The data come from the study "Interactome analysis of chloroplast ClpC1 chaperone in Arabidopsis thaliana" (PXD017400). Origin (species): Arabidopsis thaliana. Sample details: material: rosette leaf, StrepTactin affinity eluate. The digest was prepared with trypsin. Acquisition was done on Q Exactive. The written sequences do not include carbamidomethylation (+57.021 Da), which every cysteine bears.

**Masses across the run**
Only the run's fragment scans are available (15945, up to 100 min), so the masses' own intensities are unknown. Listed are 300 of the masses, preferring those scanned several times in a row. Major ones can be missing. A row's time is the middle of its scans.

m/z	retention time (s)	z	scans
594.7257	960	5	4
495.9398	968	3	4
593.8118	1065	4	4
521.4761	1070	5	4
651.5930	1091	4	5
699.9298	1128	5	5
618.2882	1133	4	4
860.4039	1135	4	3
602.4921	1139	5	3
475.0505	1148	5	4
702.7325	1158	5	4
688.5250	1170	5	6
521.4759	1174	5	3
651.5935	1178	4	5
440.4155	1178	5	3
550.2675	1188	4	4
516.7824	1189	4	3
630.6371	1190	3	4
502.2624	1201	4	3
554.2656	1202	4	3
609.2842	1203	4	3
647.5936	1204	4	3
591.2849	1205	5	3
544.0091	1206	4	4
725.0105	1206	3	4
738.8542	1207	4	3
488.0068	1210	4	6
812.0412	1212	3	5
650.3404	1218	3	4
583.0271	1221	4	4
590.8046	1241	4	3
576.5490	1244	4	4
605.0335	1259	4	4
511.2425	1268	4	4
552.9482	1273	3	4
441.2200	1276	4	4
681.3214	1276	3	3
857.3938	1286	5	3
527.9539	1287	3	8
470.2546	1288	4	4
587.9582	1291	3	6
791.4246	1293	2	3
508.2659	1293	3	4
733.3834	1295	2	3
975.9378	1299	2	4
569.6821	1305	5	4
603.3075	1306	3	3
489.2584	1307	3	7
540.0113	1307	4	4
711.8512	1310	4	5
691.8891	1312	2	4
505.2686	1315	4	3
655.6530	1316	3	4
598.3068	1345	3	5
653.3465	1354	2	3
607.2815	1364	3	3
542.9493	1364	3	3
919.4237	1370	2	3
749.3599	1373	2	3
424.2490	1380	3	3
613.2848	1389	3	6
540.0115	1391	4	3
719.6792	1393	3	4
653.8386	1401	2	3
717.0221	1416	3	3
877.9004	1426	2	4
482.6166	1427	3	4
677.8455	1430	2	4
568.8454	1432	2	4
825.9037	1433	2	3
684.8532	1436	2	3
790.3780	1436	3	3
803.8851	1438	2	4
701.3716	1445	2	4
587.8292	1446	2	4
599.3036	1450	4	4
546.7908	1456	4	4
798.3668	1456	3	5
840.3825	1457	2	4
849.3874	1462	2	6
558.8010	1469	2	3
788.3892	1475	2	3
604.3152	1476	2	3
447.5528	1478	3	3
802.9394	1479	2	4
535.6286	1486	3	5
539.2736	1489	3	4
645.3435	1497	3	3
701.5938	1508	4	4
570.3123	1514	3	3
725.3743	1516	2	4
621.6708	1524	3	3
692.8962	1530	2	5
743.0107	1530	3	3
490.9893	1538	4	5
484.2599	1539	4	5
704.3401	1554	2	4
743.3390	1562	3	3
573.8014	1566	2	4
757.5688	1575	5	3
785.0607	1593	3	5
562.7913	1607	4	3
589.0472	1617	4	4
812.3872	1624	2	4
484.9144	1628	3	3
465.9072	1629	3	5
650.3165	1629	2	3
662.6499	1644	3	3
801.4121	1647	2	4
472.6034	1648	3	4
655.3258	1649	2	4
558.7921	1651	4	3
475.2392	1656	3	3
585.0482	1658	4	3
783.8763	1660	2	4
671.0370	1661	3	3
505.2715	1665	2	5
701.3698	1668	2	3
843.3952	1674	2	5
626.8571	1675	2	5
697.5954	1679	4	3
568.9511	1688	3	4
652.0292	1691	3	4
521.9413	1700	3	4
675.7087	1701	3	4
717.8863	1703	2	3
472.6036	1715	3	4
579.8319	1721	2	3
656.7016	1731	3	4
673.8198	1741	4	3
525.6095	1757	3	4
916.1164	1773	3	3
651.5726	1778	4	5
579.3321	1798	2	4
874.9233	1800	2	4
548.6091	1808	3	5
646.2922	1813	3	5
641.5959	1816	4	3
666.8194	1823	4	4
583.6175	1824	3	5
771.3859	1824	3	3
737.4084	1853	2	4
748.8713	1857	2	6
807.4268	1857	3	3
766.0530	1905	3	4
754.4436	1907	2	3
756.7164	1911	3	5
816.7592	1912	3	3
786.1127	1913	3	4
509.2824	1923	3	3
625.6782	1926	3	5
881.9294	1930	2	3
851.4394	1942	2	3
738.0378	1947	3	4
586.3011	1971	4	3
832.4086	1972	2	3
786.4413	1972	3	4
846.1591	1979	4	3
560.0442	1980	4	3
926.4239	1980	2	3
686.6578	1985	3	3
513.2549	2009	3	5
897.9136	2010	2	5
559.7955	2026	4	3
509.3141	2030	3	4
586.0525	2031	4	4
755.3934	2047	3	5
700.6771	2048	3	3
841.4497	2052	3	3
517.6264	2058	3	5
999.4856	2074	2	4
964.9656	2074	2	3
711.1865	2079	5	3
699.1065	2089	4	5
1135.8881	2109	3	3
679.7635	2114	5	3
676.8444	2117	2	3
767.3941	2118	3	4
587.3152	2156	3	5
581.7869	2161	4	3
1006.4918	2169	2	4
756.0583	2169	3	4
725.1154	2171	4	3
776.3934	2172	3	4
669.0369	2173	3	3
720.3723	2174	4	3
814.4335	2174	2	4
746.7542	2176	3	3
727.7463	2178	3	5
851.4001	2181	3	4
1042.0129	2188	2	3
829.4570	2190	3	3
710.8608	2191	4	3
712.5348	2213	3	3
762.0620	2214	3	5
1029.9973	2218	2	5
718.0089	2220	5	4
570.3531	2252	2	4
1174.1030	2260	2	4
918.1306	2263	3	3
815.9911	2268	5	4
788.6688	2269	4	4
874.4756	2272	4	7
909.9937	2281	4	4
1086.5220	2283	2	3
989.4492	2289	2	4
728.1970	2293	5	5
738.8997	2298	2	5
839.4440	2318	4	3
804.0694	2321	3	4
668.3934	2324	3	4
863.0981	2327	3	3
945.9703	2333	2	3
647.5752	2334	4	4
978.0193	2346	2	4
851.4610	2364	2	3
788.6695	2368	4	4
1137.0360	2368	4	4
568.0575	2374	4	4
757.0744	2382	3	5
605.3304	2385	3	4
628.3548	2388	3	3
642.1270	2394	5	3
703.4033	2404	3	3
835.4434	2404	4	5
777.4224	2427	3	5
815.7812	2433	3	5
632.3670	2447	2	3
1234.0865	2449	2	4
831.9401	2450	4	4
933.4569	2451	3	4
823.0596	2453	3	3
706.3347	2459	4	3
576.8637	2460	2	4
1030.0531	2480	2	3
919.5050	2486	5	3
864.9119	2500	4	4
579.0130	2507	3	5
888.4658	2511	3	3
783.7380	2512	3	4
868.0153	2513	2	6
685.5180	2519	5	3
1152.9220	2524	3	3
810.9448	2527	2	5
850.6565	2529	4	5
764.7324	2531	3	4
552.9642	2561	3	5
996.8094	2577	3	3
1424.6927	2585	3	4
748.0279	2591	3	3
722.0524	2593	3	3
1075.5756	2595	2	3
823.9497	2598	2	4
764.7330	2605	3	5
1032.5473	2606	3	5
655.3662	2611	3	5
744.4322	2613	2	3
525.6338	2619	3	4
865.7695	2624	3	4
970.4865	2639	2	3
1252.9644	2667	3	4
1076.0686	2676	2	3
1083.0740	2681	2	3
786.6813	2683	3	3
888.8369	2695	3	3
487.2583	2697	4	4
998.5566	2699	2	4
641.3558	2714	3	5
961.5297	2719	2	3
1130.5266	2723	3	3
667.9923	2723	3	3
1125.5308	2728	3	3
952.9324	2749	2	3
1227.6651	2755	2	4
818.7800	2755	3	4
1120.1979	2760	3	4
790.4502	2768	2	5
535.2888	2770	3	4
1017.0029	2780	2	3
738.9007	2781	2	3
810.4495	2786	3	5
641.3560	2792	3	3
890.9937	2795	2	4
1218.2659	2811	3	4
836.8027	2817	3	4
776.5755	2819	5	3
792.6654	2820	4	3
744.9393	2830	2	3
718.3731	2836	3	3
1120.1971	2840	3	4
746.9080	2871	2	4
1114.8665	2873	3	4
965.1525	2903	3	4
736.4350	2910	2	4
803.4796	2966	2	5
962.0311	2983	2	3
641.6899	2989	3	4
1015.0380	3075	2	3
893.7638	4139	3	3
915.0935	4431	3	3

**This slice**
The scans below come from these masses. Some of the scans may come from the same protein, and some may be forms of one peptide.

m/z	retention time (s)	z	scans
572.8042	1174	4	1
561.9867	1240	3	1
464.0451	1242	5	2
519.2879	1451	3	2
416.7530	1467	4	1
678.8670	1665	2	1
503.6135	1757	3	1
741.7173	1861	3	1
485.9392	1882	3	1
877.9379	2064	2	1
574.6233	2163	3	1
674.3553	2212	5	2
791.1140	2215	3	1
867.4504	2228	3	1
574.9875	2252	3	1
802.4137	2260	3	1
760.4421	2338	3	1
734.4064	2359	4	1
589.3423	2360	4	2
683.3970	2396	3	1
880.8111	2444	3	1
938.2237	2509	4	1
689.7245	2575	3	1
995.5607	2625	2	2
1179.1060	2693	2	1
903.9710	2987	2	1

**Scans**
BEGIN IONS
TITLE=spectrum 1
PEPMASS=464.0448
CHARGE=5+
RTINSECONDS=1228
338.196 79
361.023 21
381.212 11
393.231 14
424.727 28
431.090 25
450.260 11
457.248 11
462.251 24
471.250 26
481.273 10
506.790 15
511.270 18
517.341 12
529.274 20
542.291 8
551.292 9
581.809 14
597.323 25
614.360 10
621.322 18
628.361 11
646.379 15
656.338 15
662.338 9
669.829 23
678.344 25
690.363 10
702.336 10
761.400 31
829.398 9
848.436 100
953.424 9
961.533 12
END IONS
Ion assignments: y(6)^2 = 381.212; b(3) = 393.231; y(7)^2 = 424.727; b(4) = 450.260; b(8)-18^2 = 462.251; b(8)^2 = 471.250; y(8)^2 = 481.273; y(4) = 517.341; y(9)-18^2 = 529.274; y(10)^2 = 581.809; b(5) = 597.323; b(11)^2 = 621.322; y(5)-18 = 628.361; y(5) = 646.379; b(12)-17^2 = 669.829; b(12)^2 = 678.344; y(6) = 761.400; y(7) = 848.436; y(8) = 961.533
Assignment: RVHGFKDTVNSNLSDEEKLK
Conf.: 0.99
Runners-up: none close

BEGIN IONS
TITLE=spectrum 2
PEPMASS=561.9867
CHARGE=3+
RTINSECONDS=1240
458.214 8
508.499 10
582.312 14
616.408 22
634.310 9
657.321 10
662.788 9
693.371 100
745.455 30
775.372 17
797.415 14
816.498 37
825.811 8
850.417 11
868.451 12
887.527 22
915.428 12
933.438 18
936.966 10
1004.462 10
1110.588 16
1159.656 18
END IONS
Ion assignments: y(5) = 616.408; y(13)^2 = 693.371; y(6) = 745.455; b(8) = 797.415; y(7) = 816.498; b(9) = 868.451; y(8) = 887.527; y(11) = 1159.656
Assignment: KAVPEGSQAAESLLRK
Conf.: 0.90
Runners-up: none close

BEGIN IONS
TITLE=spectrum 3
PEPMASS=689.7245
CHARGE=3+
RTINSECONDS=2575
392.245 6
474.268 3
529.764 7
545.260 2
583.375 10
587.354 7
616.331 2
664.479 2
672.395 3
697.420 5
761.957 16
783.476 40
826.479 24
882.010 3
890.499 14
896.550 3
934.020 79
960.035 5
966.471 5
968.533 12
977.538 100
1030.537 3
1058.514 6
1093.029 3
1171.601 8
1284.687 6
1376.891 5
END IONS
Ion assignments: y(7)^2 = 392.245; y(4) = 474.268; b(9)^2 = 529.764; b(5) = 545.260; y(10)^2 = 583.375; y(5) = 587.354; y(13)^2 = 761.957; y(7) = 783.476; y(14)^2 = 826.479; y(15)^2 = 890.499; y(8) = 896.550; y(16)^2 = 934.020; y(17)-18^2 = 968.533; y(17)^2 = 977.538; b(9) = 1058.514; b(10) = 1171.601; b(11) = 1284.687
Assignment: ISSQEELDRLLPVLEAVR
Conf.: 0.99
Runners-up: none close

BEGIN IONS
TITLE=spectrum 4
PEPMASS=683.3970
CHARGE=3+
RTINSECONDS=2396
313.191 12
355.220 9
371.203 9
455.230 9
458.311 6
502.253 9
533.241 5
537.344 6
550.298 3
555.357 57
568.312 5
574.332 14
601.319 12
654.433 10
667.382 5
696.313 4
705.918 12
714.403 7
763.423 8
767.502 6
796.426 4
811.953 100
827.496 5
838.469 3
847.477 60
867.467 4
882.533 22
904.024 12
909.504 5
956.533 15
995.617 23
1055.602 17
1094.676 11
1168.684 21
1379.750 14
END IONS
Ion assignments: PDGGK internal = 455.230; y(4) = 502.253; PDGGKL internal = 568.312; y(5) = 601.319; y(13)^2 = 705.918; y(6) = 714.403; y(14)^2 = 763.423; y(15)^2 = 811.953; y(7) = 827.496; y(16)^2 = 847.477; y(17)^2 = 904.024; y(8) = 956.533; y(9) = 1055.602; y(10) = 1168.684
Assignment: AGLIAPDGGKLVELIVEEPK
Conf.: 0.99
Runners-up: none close

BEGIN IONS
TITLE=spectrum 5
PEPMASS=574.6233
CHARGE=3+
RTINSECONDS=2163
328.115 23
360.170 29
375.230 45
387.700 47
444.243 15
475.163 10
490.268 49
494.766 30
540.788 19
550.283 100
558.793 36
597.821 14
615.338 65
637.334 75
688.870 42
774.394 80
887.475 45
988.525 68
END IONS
Ion assignments: b(3)-18 = 328.115; y(6)^2 = 387.700; y(7)^2 = 444.243; y(4) = 490.268; y(8)^2 = 494.766; y(9)-17^2 = 550.283; y(9)^2 = 558.793; y(10)^2 = 615.338; y(5) = 637.334; y(11)^2 = 688.870; y(6) = 774.394; y(7) = 887.475; y(8) = 988.525
Assignment: ESEFLQTLHFN[+0.9840]SLR
Conf.: 0.98
Runners-up: none close

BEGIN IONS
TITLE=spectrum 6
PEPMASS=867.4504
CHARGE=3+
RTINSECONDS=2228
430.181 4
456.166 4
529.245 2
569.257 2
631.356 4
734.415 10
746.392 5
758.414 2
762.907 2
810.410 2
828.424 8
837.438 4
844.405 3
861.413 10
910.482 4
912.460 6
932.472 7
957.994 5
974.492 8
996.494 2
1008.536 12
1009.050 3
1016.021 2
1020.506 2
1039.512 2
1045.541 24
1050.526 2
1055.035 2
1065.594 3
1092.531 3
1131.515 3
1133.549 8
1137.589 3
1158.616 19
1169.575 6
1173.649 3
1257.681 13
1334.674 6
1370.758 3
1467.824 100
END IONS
Ion assignments: b(6)-18 = 569.257; y(5) = 631.356; y(13)^2 = 734.415; y(6) = 746.392; y(7) = 861.413; y(17)^2 = 957.994; y(8) = 974.492; y(9) = 1045.541; y(10) = 1158.616; b(22)-17^2 = 1169.575; y(11) = 1257.681; y(12) = 1370.758; y(13) = 1467.824
Assignment: LDDGSVVNM[+15.9949]SVPIVLAIDDEQKAR
Conf.: 0.90
Runners-up: none close

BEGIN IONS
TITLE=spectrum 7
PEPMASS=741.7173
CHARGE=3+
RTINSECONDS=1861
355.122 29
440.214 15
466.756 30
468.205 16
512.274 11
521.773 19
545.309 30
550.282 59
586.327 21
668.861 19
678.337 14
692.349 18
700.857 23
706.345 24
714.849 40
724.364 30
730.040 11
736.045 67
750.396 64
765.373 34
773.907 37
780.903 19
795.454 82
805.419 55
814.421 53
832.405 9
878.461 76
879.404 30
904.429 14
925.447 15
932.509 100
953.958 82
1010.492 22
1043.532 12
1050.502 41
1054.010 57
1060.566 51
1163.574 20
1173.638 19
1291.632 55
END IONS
Ion assignments: b(4) = 355.122; a(5) = 440.214; y(7)^2 = 466.756; b(5) = 468.205; y(8)-18^2 = 521.773; y(4) = 545.309; y(10)^2 = 668.861; b(7)-18 = 706.345; b(12)^2 = 714.849; b(7) = 724.364; precursor-17^3 = 736.045; y(11)^2 = 750.396; y(6) = 795.454; y(12)-18^2 = 805.419; y(12)^2 = 814.421; y(13)^2 = 878.461; b(15)^2 = 904.429; y(7) = 932.509; y(8)-17 = 1043.532; b(9) = 1050.502; y(8) = 1060.566; b(10) = 1163.574; y(9) = 1173.638; b(11) = 1291.632
Assignment: [-17.0265]-QGEGLKQYYLQHIHELQR
Conf.: 0.99
Runners-up: none close

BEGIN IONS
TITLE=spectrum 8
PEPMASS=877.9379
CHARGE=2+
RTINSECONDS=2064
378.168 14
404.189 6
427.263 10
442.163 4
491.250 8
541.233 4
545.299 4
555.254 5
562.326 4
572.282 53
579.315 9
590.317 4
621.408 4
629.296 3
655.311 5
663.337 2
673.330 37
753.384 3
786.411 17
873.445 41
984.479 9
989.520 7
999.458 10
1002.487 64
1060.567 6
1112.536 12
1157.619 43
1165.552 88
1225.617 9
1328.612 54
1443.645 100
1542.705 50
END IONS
Ion assignments: VDY internal = 378.168; y(4) = 404.189; DYY internal = 442.163; LVDY internal = 491.250; VDYY internal = 541.233; y(6)-17 = 555.254; a(5) = 562.326; y(6) = 572.282; b(5) = 590.317; y(7)-18 = 655.311; y(7) = 673.330; b(6) = 753.384; y(8) = 786.411; y(9) = 873.445; y(10)-18 = 984.479; y(10) = 1002.487; y(11) = 1165.552; y(12) = 1328.612; y(13) = 1443.645; y(14) = 1542.705
Assignment: VLVDYYESLTPAGN[+0.9840]GR
Conf.: 0.95
Runners-up: none close

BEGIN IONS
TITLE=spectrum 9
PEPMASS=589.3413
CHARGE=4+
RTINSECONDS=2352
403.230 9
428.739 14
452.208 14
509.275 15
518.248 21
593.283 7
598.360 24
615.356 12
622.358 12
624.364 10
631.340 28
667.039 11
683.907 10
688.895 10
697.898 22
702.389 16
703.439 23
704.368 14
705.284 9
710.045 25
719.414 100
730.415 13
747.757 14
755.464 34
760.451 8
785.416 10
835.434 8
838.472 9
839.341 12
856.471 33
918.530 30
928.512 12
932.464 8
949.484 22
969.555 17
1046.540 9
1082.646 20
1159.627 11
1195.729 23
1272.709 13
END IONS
Ion assignments: y(8)^2 = 428.739; y(5) = 509.275; y(11)^2 = 598.360; y(6) = 622.358; y(18)^3 = 667.039; y(7)-17 = 702.389; y(13)^2 = 703.439; y(7) = 719.414; y(20)^3 = 747.757; y(14)^2 = 760.451; b(7) = 835.434; y(8)-18 = 838.472; y(8) = 856.471; b(8)-17 = 932.464; b(8) = 949.484; y(9) = 969.555; b(9) = 1046.540; y(10) = 1082.646; b(10) = 1159.627; y(11) = 1195.729; b(11) = 1272.709
Assignment: LLEMGYKNPILLLHPLGGFTK
Conf.: 0.99
Runners-up: none close

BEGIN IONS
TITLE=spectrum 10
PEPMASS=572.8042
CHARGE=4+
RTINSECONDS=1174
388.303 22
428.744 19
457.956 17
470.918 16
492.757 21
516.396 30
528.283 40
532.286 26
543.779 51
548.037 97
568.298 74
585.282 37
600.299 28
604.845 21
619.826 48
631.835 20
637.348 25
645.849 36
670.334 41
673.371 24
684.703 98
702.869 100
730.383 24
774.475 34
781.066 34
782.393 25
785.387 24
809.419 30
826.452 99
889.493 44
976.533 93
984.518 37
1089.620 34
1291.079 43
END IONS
Ion assignments: y(4) = 516.396; y(19)^4 = 548.037; precursor-18^4 = 568.298; b(11)^2 = 600.299; y(11)-17^2 = 637.348; y(11)^2 = 645.849; y(18)^3 = 684.703; y(12)^2 = 702.869; y(19)^3 = 730.383; y(6) = 774.475; b(7) = 785.387; y(7) = 889.493; y(8) = 976.533; y(9) = 1089.620
Assignment: VHGFKDTVNSNLSDEEKLKK
Conf.: 0.99
Runners-up: none close

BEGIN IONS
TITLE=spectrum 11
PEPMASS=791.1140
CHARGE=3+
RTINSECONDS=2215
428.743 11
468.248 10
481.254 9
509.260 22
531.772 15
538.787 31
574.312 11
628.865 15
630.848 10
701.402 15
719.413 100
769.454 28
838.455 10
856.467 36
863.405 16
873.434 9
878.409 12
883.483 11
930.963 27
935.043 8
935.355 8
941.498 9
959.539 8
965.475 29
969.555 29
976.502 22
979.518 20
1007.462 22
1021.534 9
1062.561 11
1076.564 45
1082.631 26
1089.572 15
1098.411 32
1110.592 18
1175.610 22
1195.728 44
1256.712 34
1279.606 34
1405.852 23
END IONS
Ion assignments: y(8)^2 = 428.743; b(9)^2 = 531.772; b(12)^2 = 701.402; y(7) = 719.413; precursor-64^3 = 769.454; y(8)-18 = 838.455; y(8) = 856.467; b(8) = 965.475; y(9) = 969.555; y(10) = 1082.631; b(10) = 1175.610; y(11) = 1195.728; y(13) = 1405.852
Assignment: LLEM[+15.9949]GYKNPILLLHPLGGFTK as its M+1 isotope
Conf.: 0.90
Runners-up: none close

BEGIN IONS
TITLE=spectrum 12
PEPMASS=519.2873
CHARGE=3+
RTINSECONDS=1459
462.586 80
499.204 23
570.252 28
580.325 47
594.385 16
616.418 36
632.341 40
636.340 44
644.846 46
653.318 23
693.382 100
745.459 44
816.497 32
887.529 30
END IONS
Against scan 2, this peptide measures about 128.10 Da lighter. Shared peaks include scan 2's y(5), y(6), y(7), y(8) and y(13)^2.
Ion assignments: y(13)^3 = 462.586; PEGSQA internal = 570.252; y(11)^2 = 580.325; y(5) = 616.418; y(12)-17^2 = 636.340; y(12)^2 = 644.846; y(13)^2 = 693.382; y(6) = 745.459; y(7) = 816.497; y(8) = 887.529
Assignment: AVPEGSQAAESLLRK
Conf.: 0.99
Runners-up: none close

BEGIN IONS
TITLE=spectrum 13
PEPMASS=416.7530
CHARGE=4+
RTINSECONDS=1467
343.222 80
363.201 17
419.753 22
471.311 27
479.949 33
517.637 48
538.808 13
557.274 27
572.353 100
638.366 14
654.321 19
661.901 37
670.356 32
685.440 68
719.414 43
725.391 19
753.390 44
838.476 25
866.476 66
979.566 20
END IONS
Ion assignments: y(6)^2 = 343.222; y(4) = 471.311; y(13)^3 = 479.949; y(14)^3 = 517.637; y(5) = 572.353; y(12)^2 = 661.901; y(6) = 685.440; y(13)^2 = 719.414; b(9) = 979.566
Assignment: LLDGIRDPVITKPAR
Conf.: 0.90
Runners-up: none close

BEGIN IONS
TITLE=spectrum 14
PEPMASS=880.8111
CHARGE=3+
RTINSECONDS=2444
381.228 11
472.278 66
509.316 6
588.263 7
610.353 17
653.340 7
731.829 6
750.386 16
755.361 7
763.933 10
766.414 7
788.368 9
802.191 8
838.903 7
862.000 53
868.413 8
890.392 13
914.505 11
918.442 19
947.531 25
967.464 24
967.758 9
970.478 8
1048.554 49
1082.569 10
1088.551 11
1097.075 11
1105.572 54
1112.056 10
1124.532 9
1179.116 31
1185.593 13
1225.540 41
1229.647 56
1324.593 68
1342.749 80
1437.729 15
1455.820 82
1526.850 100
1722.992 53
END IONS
Ion assignments: y(3) = 381.228; y(4) = 509.316; y(13)^2 = 763.933; y(15)^2 = 862.000; y(7) = 914.505; b(9) = 918.442; y(17)^2 = 947.531; y(19)^2 = 1048.554; y(20)-17^2 = 1097.075; y(20)^2 = 1105.572; y(21)^2 = 1179.116; b(12) = 1185.593; y(10) = 1229.647; y(11) = 1342.749; y(12) = 1455.820; y(13) = 1526.850; y(15) = 1722.992
Assignment: VALFNSDGNPVAILSDIEIYKHPK
Conf.: 0.99
Runners-up: none close

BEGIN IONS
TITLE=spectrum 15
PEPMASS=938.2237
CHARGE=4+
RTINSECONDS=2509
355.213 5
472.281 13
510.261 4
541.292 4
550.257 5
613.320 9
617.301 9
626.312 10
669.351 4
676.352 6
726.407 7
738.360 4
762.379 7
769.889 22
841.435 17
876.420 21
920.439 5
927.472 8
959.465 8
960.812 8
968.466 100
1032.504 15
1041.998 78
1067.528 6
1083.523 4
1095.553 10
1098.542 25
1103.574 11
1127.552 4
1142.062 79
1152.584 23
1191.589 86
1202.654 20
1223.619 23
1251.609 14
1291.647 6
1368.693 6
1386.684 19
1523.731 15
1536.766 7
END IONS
Ion assignments: y(3) = 355.213; y(4) = 541.292; b(6) = 613.320; y(5) = 669.351; b(7) = 726.407; y(13)^2 = 762.379; b(8) = 841.435; y(15)^2 = 876.420; y(17)-18^2 = 959.465; y(17)^2 = 968.466; y(18)^2 = 1041.998; b(10) = 1067.528; y(9) = 1095.553; y(19)^2 = 1098.542; y(20)^2 = 1142.062; y(10) = 1152.584; y(21)^2 = 1191.589; y(11) = 1223.619; b(12)-18 = 1251.609; y(23)^2 = 1291.647; b(13) = 1368.693; y(12) = 1386.684; y(13) = 1523.731; b(15)-18 = 1536.766
Assignment: VLEDGVLDPETTVVSIFPSPMHYAGPTEVQWHAK
Conf.: 0.99
Runners-up: none close

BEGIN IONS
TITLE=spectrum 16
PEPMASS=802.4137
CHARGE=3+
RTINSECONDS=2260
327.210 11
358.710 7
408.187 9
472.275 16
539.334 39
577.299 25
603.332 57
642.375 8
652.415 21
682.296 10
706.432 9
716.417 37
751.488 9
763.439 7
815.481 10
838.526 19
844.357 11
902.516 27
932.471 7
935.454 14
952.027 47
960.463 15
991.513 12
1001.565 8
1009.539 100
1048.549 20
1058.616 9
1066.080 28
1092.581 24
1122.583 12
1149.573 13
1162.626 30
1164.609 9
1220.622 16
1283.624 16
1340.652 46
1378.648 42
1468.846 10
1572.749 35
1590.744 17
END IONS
Ion assignments: y(6)^2 = 358.710; y(5)-64 = 539.334; y(5) = 603.332; y(6)-64 = 652.415; y(6) = 716.417; y(7)-64 = 751.488; y(7) = 815.481; y(8) = 902.516; b(9) = 991.513; y(9)-17 = 1048.549; y(10) = 1122.583; b(11) = 1283.624; b(12) = 1340.652; b(14)-18 = 1572.749; b(14) = 1590.744
Assignment: VNLIGEHIDYEGYSVLPM[+15.9949]AIR
Conf.: 0.90
Runners-up: none close

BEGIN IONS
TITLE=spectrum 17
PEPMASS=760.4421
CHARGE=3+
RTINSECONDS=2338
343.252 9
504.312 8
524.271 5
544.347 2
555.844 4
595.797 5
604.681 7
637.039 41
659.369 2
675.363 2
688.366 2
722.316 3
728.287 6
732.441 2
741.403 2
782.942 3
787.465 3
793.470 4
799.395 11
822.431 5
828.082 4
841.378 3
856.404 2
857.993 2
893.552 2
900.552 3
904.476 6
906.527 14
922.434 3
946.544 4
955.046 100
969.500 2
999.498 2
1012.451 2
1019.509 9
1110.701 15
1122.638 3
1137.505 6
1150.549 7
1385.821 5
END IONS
Ion assignments: PPETV internal = 524.271; y(5) = 544.347; y(10)^2 = 555.844; y(6) = 659.369; y(7) = 787.465; y(14)^2 = 793.470; y(15)^2 = 857.993; y(8) = 900.552; y(16)^2 = 906.527; y(17)^2 = 955.046; y(10) = 1110.701; y(12) = 1385.821
Assignment: LSGLPPETVFQPLLKDNLVAK
Conf.: 0.99
Runners-up: none close

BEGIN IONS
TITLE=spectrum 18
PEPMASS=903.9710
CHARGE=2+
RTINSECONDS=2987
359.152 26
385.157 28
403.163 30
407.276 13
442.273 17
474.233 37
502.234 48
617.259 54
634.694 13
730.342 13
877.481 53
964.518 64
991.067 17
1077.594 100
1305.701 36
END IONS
Ion assignments: b(4)-18 = 385.157; b(4) = 403.163; a(5) = 474.233; b(5) = 502.234; b(6) = 617.259; b(7) = 730.342; y(8) = 877.481; y(9) = 964.518; y(10) = 1077.594; y(12) = 1305.701
Assignment: [-17.0265]-QFSGVDILSGEGNLFIK
Conf.: 0.90
Runners-up: none close

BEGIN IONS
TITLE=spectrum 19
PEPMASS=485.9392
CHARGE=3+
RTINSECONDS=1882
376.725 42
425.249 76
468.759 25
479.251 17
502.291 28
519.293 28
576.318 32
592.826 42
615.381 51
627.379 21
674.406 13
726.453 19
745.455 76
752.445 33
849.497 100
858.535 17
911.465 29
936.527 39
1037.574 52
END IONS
Ion assignments: y(6)^2 = 376.725; y(7)^2 = 425.249; y(8)^2 = 468.759; y(4) = 502.291; y(9)^2 = 519.293; PHLID internal = 576.318; y(10)^2 = 592.826; y(5) = 615.381; y(6) = 752.445; y(7) = 849.497; y(8) = 936.527; y(9) = 1037.574
Assignment: TGLFTSPHLIDVR
Conf.: 0.99
Runners-up: none close

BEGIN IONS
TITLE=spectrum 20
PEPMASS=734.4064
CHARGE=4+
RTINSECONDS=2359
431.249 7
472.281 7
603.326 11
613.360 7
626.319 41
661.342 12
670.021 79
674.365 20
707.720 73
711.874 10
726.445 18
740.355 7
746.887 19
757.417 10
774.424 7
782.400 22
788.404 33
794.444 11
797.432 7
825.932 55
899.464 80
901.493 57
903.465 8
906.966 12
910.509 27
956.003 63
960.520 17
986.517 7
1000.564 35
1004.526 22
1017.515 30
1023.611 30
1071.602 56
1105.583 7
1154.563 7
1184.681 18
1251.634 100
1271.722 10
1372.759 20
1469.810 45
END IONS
Ion assignments: y(5) = 603.326; b(5) = 613.360; y(6) = 674.365; b(6) = 726.445; y(7) = 788.404; y(8) = 901.493; y(25)^3 = 903.465; y(17)^2 = 906.966; b(8) = 910.509; y(9) = 1000.564; y(19)-17^2 = 1004.526; b(9) = 1023.611; y(10) = 1071.602; y(11) = 1184.681; y(12) = 1271.722; y(13) = 1372.759; y(14) = 1469.810
Assignment: ILEEKLPSIVNNDPTSLAVLNAATHFK
Conf.: 0.99
Runners-up: none close

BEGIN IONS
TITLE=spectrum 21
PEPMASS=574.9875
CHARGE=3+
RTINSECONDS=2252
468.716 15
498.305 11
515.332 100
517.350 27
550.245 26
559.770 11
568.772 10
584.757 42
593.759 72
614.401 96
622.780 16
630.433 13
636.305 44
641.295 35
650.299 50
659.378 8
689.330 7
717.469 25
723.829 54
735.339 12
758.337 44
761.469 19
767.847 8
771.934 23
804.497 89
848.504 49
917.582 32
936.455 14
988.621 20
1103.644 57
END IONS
Ion assignments: y(4) = 517.350; y(5) = 630.433; y(6) = 717.469; b(6) = 735.339; y(14)-17^2 = 771.934; y(7) = 804.497; y(8) = 917.582; y(9) = 988.621; y(10) = 1103.644
Assignment: YQNTLDALSSLITKR
Conf.: 0.99
Runners-up: none close

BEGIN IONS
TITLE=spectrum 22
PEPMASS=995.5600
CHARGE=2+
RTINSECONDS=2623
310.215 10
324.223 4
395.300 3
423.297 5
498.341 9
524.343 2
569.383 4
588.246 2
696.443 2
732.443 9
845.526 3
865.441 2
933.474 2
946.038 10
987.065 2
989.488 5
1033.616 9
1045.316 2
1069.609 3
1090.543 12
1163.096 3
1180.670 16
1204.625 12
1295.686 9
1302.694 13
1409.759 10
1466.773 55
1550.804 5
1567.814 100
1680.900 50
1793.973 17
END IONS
Ion assignments: b(3) = 324.223; a(4) = 395.300; b(4) = 423.297; y(4) = 498.341; b(5) = 524.343; y(5) = 569.383; y(6) = 732.443; y(7) = 845.526; y(9) = 1033.616; y(10) = 1180.670; y(11) = 1295.686; y(12) = 1409.759; y(13) = 1466.773; y(14)-17 = 1550.804; y(14) = 1567.814
Assignment: PLIVTGNDFSTLYAPLIR
Conf.: 0.99
Runners-up: none close

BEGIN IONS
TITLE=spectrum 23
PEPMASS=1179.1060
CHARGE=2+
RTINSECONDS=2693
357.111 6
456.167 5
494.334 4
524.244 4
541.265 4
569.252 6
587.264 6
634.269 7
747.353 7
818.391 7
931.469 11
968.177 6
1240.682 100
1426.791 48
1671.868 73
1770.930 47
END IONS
Ion assignments: PIVLA internal = 494.334; b(6)-18 = 569.252; b(6) = 587.264; y(5) = 634.269; y(6) = 747.353; y(7) = 818.391; y(8) = 931.469; y(11) = 1240.682; y(13) = 1426.791; y(15) = 1671.868; y(16) = 1770.930
Assignment: LDDGSVVNMSVPIVLAIDDEQK
Conf.: 0.90
Runners-up: none close

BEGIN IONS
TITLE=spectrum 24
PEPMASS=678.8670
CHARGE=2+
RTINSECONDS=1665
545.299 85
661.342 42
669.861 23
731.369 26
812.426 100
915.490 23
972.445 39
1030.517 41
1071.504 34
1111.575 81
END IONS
Ion assignments: y(5) = 545.299; precursor-18^2 = 669.861; y(7) = 731.369; b(8) = 812.426; y(9) = 915.490; y(10) = 1030.517; b(11) = 1111.575
Assignment: GLRDAIADGIEAR
Conf.: 0.90
Runners-up: none close

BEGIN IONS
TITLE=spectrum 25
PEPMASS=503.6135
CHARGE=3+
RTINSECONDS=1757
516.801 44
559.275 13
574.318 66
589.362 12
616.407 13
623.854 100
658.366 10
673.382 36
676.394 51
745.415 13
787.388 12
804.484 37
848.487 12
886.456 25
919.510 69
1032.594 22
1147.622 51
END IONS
Ion assignments: y(9)^2 = 516.801; y(10)^2 = 574.318; y(5) = 589.362; y(11)^2 = 623.854; y(12)^2 = 673.382; y(6) = 676.394; y(7) = 804.484; y(8) = 919.510; y(9) = 1032.594; y(10) = 1147.622
Assignment: YVVDIDKSIDITK
Conf.: 0.99
Runners-up: none close

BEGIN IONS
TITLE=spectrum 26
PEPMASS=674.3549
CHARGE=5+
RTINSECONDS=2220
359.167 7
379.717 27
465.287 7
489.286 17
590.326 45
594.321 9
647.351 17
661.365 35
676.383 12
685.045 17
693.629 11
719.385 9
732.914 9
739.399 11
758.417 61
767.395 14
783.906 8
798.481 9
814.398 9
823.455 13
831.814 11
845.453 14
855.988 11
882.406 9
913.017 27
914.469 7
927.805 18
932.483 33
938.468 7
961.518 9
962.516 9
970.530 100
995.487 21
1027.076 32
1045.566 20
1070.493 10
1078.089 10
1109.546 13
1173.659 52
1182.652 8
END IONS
Ion assignments: y(3)-17 = 359.167; y(7)^2 = 379.717; b(4) = 465.287; y(4) = 489.286; y(5) = 590.326; y(6) = 661.365; b(6) = 676.383; y(7) = 758.417; b(14)-18^2 = 767.395; b(7) = 823.455; y(8) = 845.453; y(9)-18 = 914.469; y(9) = 932.483; y(10) = 1045.566
Assignment: IITHPNFNGNTLDNDIM[+15.9949]LIK[+42.0106]LSSPATLNSR
Conf.: 0.85
Runners-up: none close

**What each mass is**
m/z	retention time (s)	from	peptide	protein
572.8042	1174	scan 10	VHGFKDTVNSNLSDEEKLKK	GAL1
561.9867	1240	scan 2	KAVPEGSQAAESLLRK	accD
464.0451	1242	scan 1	RVHGFKDTVNSNLSDEEKLK	GAL1
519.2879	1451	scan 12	AVPEGSQAAESLLRK	accD
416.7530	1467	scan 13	LLDGIRDPVITKPAR	FAD/NAD(P)-binding oxidoreductase family protein (Q9SF45)
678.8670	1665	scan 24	GLRDAIADGIEAR	ALAAT1
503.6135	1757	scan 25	YVVDIDKSIDITK	RPT6A (or a close relative)
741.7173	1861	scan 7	[-17.0265]-QGEGLKQYYLQHIHELQR	RPT6A
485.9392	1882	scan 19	TGLFTSPHLIDVR	FPGS3 (or a close relative)
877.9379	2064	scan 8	VLVDYYESLTPAGN[+0.9840]GR	APS1
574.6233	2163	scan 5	ESEFLQTLHFN[+0.9840]SLR	APS1
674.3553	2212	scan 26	IITHPNFNGNTLDNDIM[+15.9949]LIK[+42.0106]LSSPATLNSR	Trypsin (P00761) of Sus scrofa, a contaminant
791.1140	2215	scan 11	LLEM[+15.9949]GYKNPILLLHPLGGFTK as its M+1 isotope	APS1 (or a close relative)
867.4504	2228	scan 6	LDDGSVVNM[+15.9949]SVPIVLAIDDEQKAR	APS1
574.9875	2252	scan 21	YQNTLDALSSLITKR	FPGS3
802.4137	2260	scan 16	VNLIGEHIDYEGYSVLPM[+15.9949]AIR	GAL1
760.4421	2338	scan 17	LSGLPPETVFQPLLKDNLVAK	Gb|AAD26879.1 (Q9FG63)
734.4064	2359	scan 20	ILEEKLPSIVNNDPTSLAVLNAATHFK	GAL1
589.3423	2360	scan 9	LLEMGYKNPILLLHPLGGFTK	APS1 (or a close relative)
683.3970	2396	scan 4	AGLIAPDGGKLVELIVEEPK	APS1
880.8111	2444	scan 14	VALFNSDGNPVAILSDIEIYKHPK	APS1
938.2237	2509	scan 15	VLEDGVLDPETTVVSIFPSPMHYAGPTEVQWHAK	APS1
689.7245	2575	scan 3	ISSQEELDRLLPVLEAVR	MitHPPK/DHPS
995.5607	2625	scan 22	PLIVTGNDFSTLYAPLIR	Ribulose bisphosphate carboxylase/oxygenase activase, chloroplastic (A0A5S9WTY3)
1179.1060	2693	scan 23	LDDGSVVNMSVPIVLAIDDEQK	APS1
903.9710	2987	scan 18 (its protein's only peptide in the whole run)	[-17.0265]-QFSGVDILSGEGNLFIK	MEC18.18 (rests on one peptide)

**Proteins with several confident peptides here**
- Scans 1, 10, 16 and 20: 4 peptides of Galactokinase (GAL1, Q9SEE5). These scans cover residues 57-77, 334-360 and 374-394 of its 496 residues.
- Scans 2 and 12: 2 peptides of Acetyl-coenzyme A carboxylase carboxyl transferase subunit beta, chloroplastic (accD, P56765). These scans cover residues 442-457 of its 488 residues.
- Scans 4, 5, 6, 8, 9, 11, 14, 15 and 23: 8 peptides of ATP sulfurylase 1, chloroplastic (APS1, Q9LIK9). These scans cover residues 48-67, 108-145, 152-175, 267-287, 303-336 and 441-456 of its 463 residues. 1 of the peptides could also come from a close relative.
- Scans 7 and 25: 2 peptides of 26S proteasome regulatory subunit 8 homolog A (RPT6A, Q9C5U3). These scans cover residues 28-45 and 107-119 of its 419 residues. 1 of the peptides could also come from a close relative.
- Scans 19 and 21: 2 peptides of Folylpolyglutamate synthase (FPGS3, Q8W035). These scans cover residues 13-27 and 87-99 of its 492 residues. 1 of the peptides could also come from a close relative.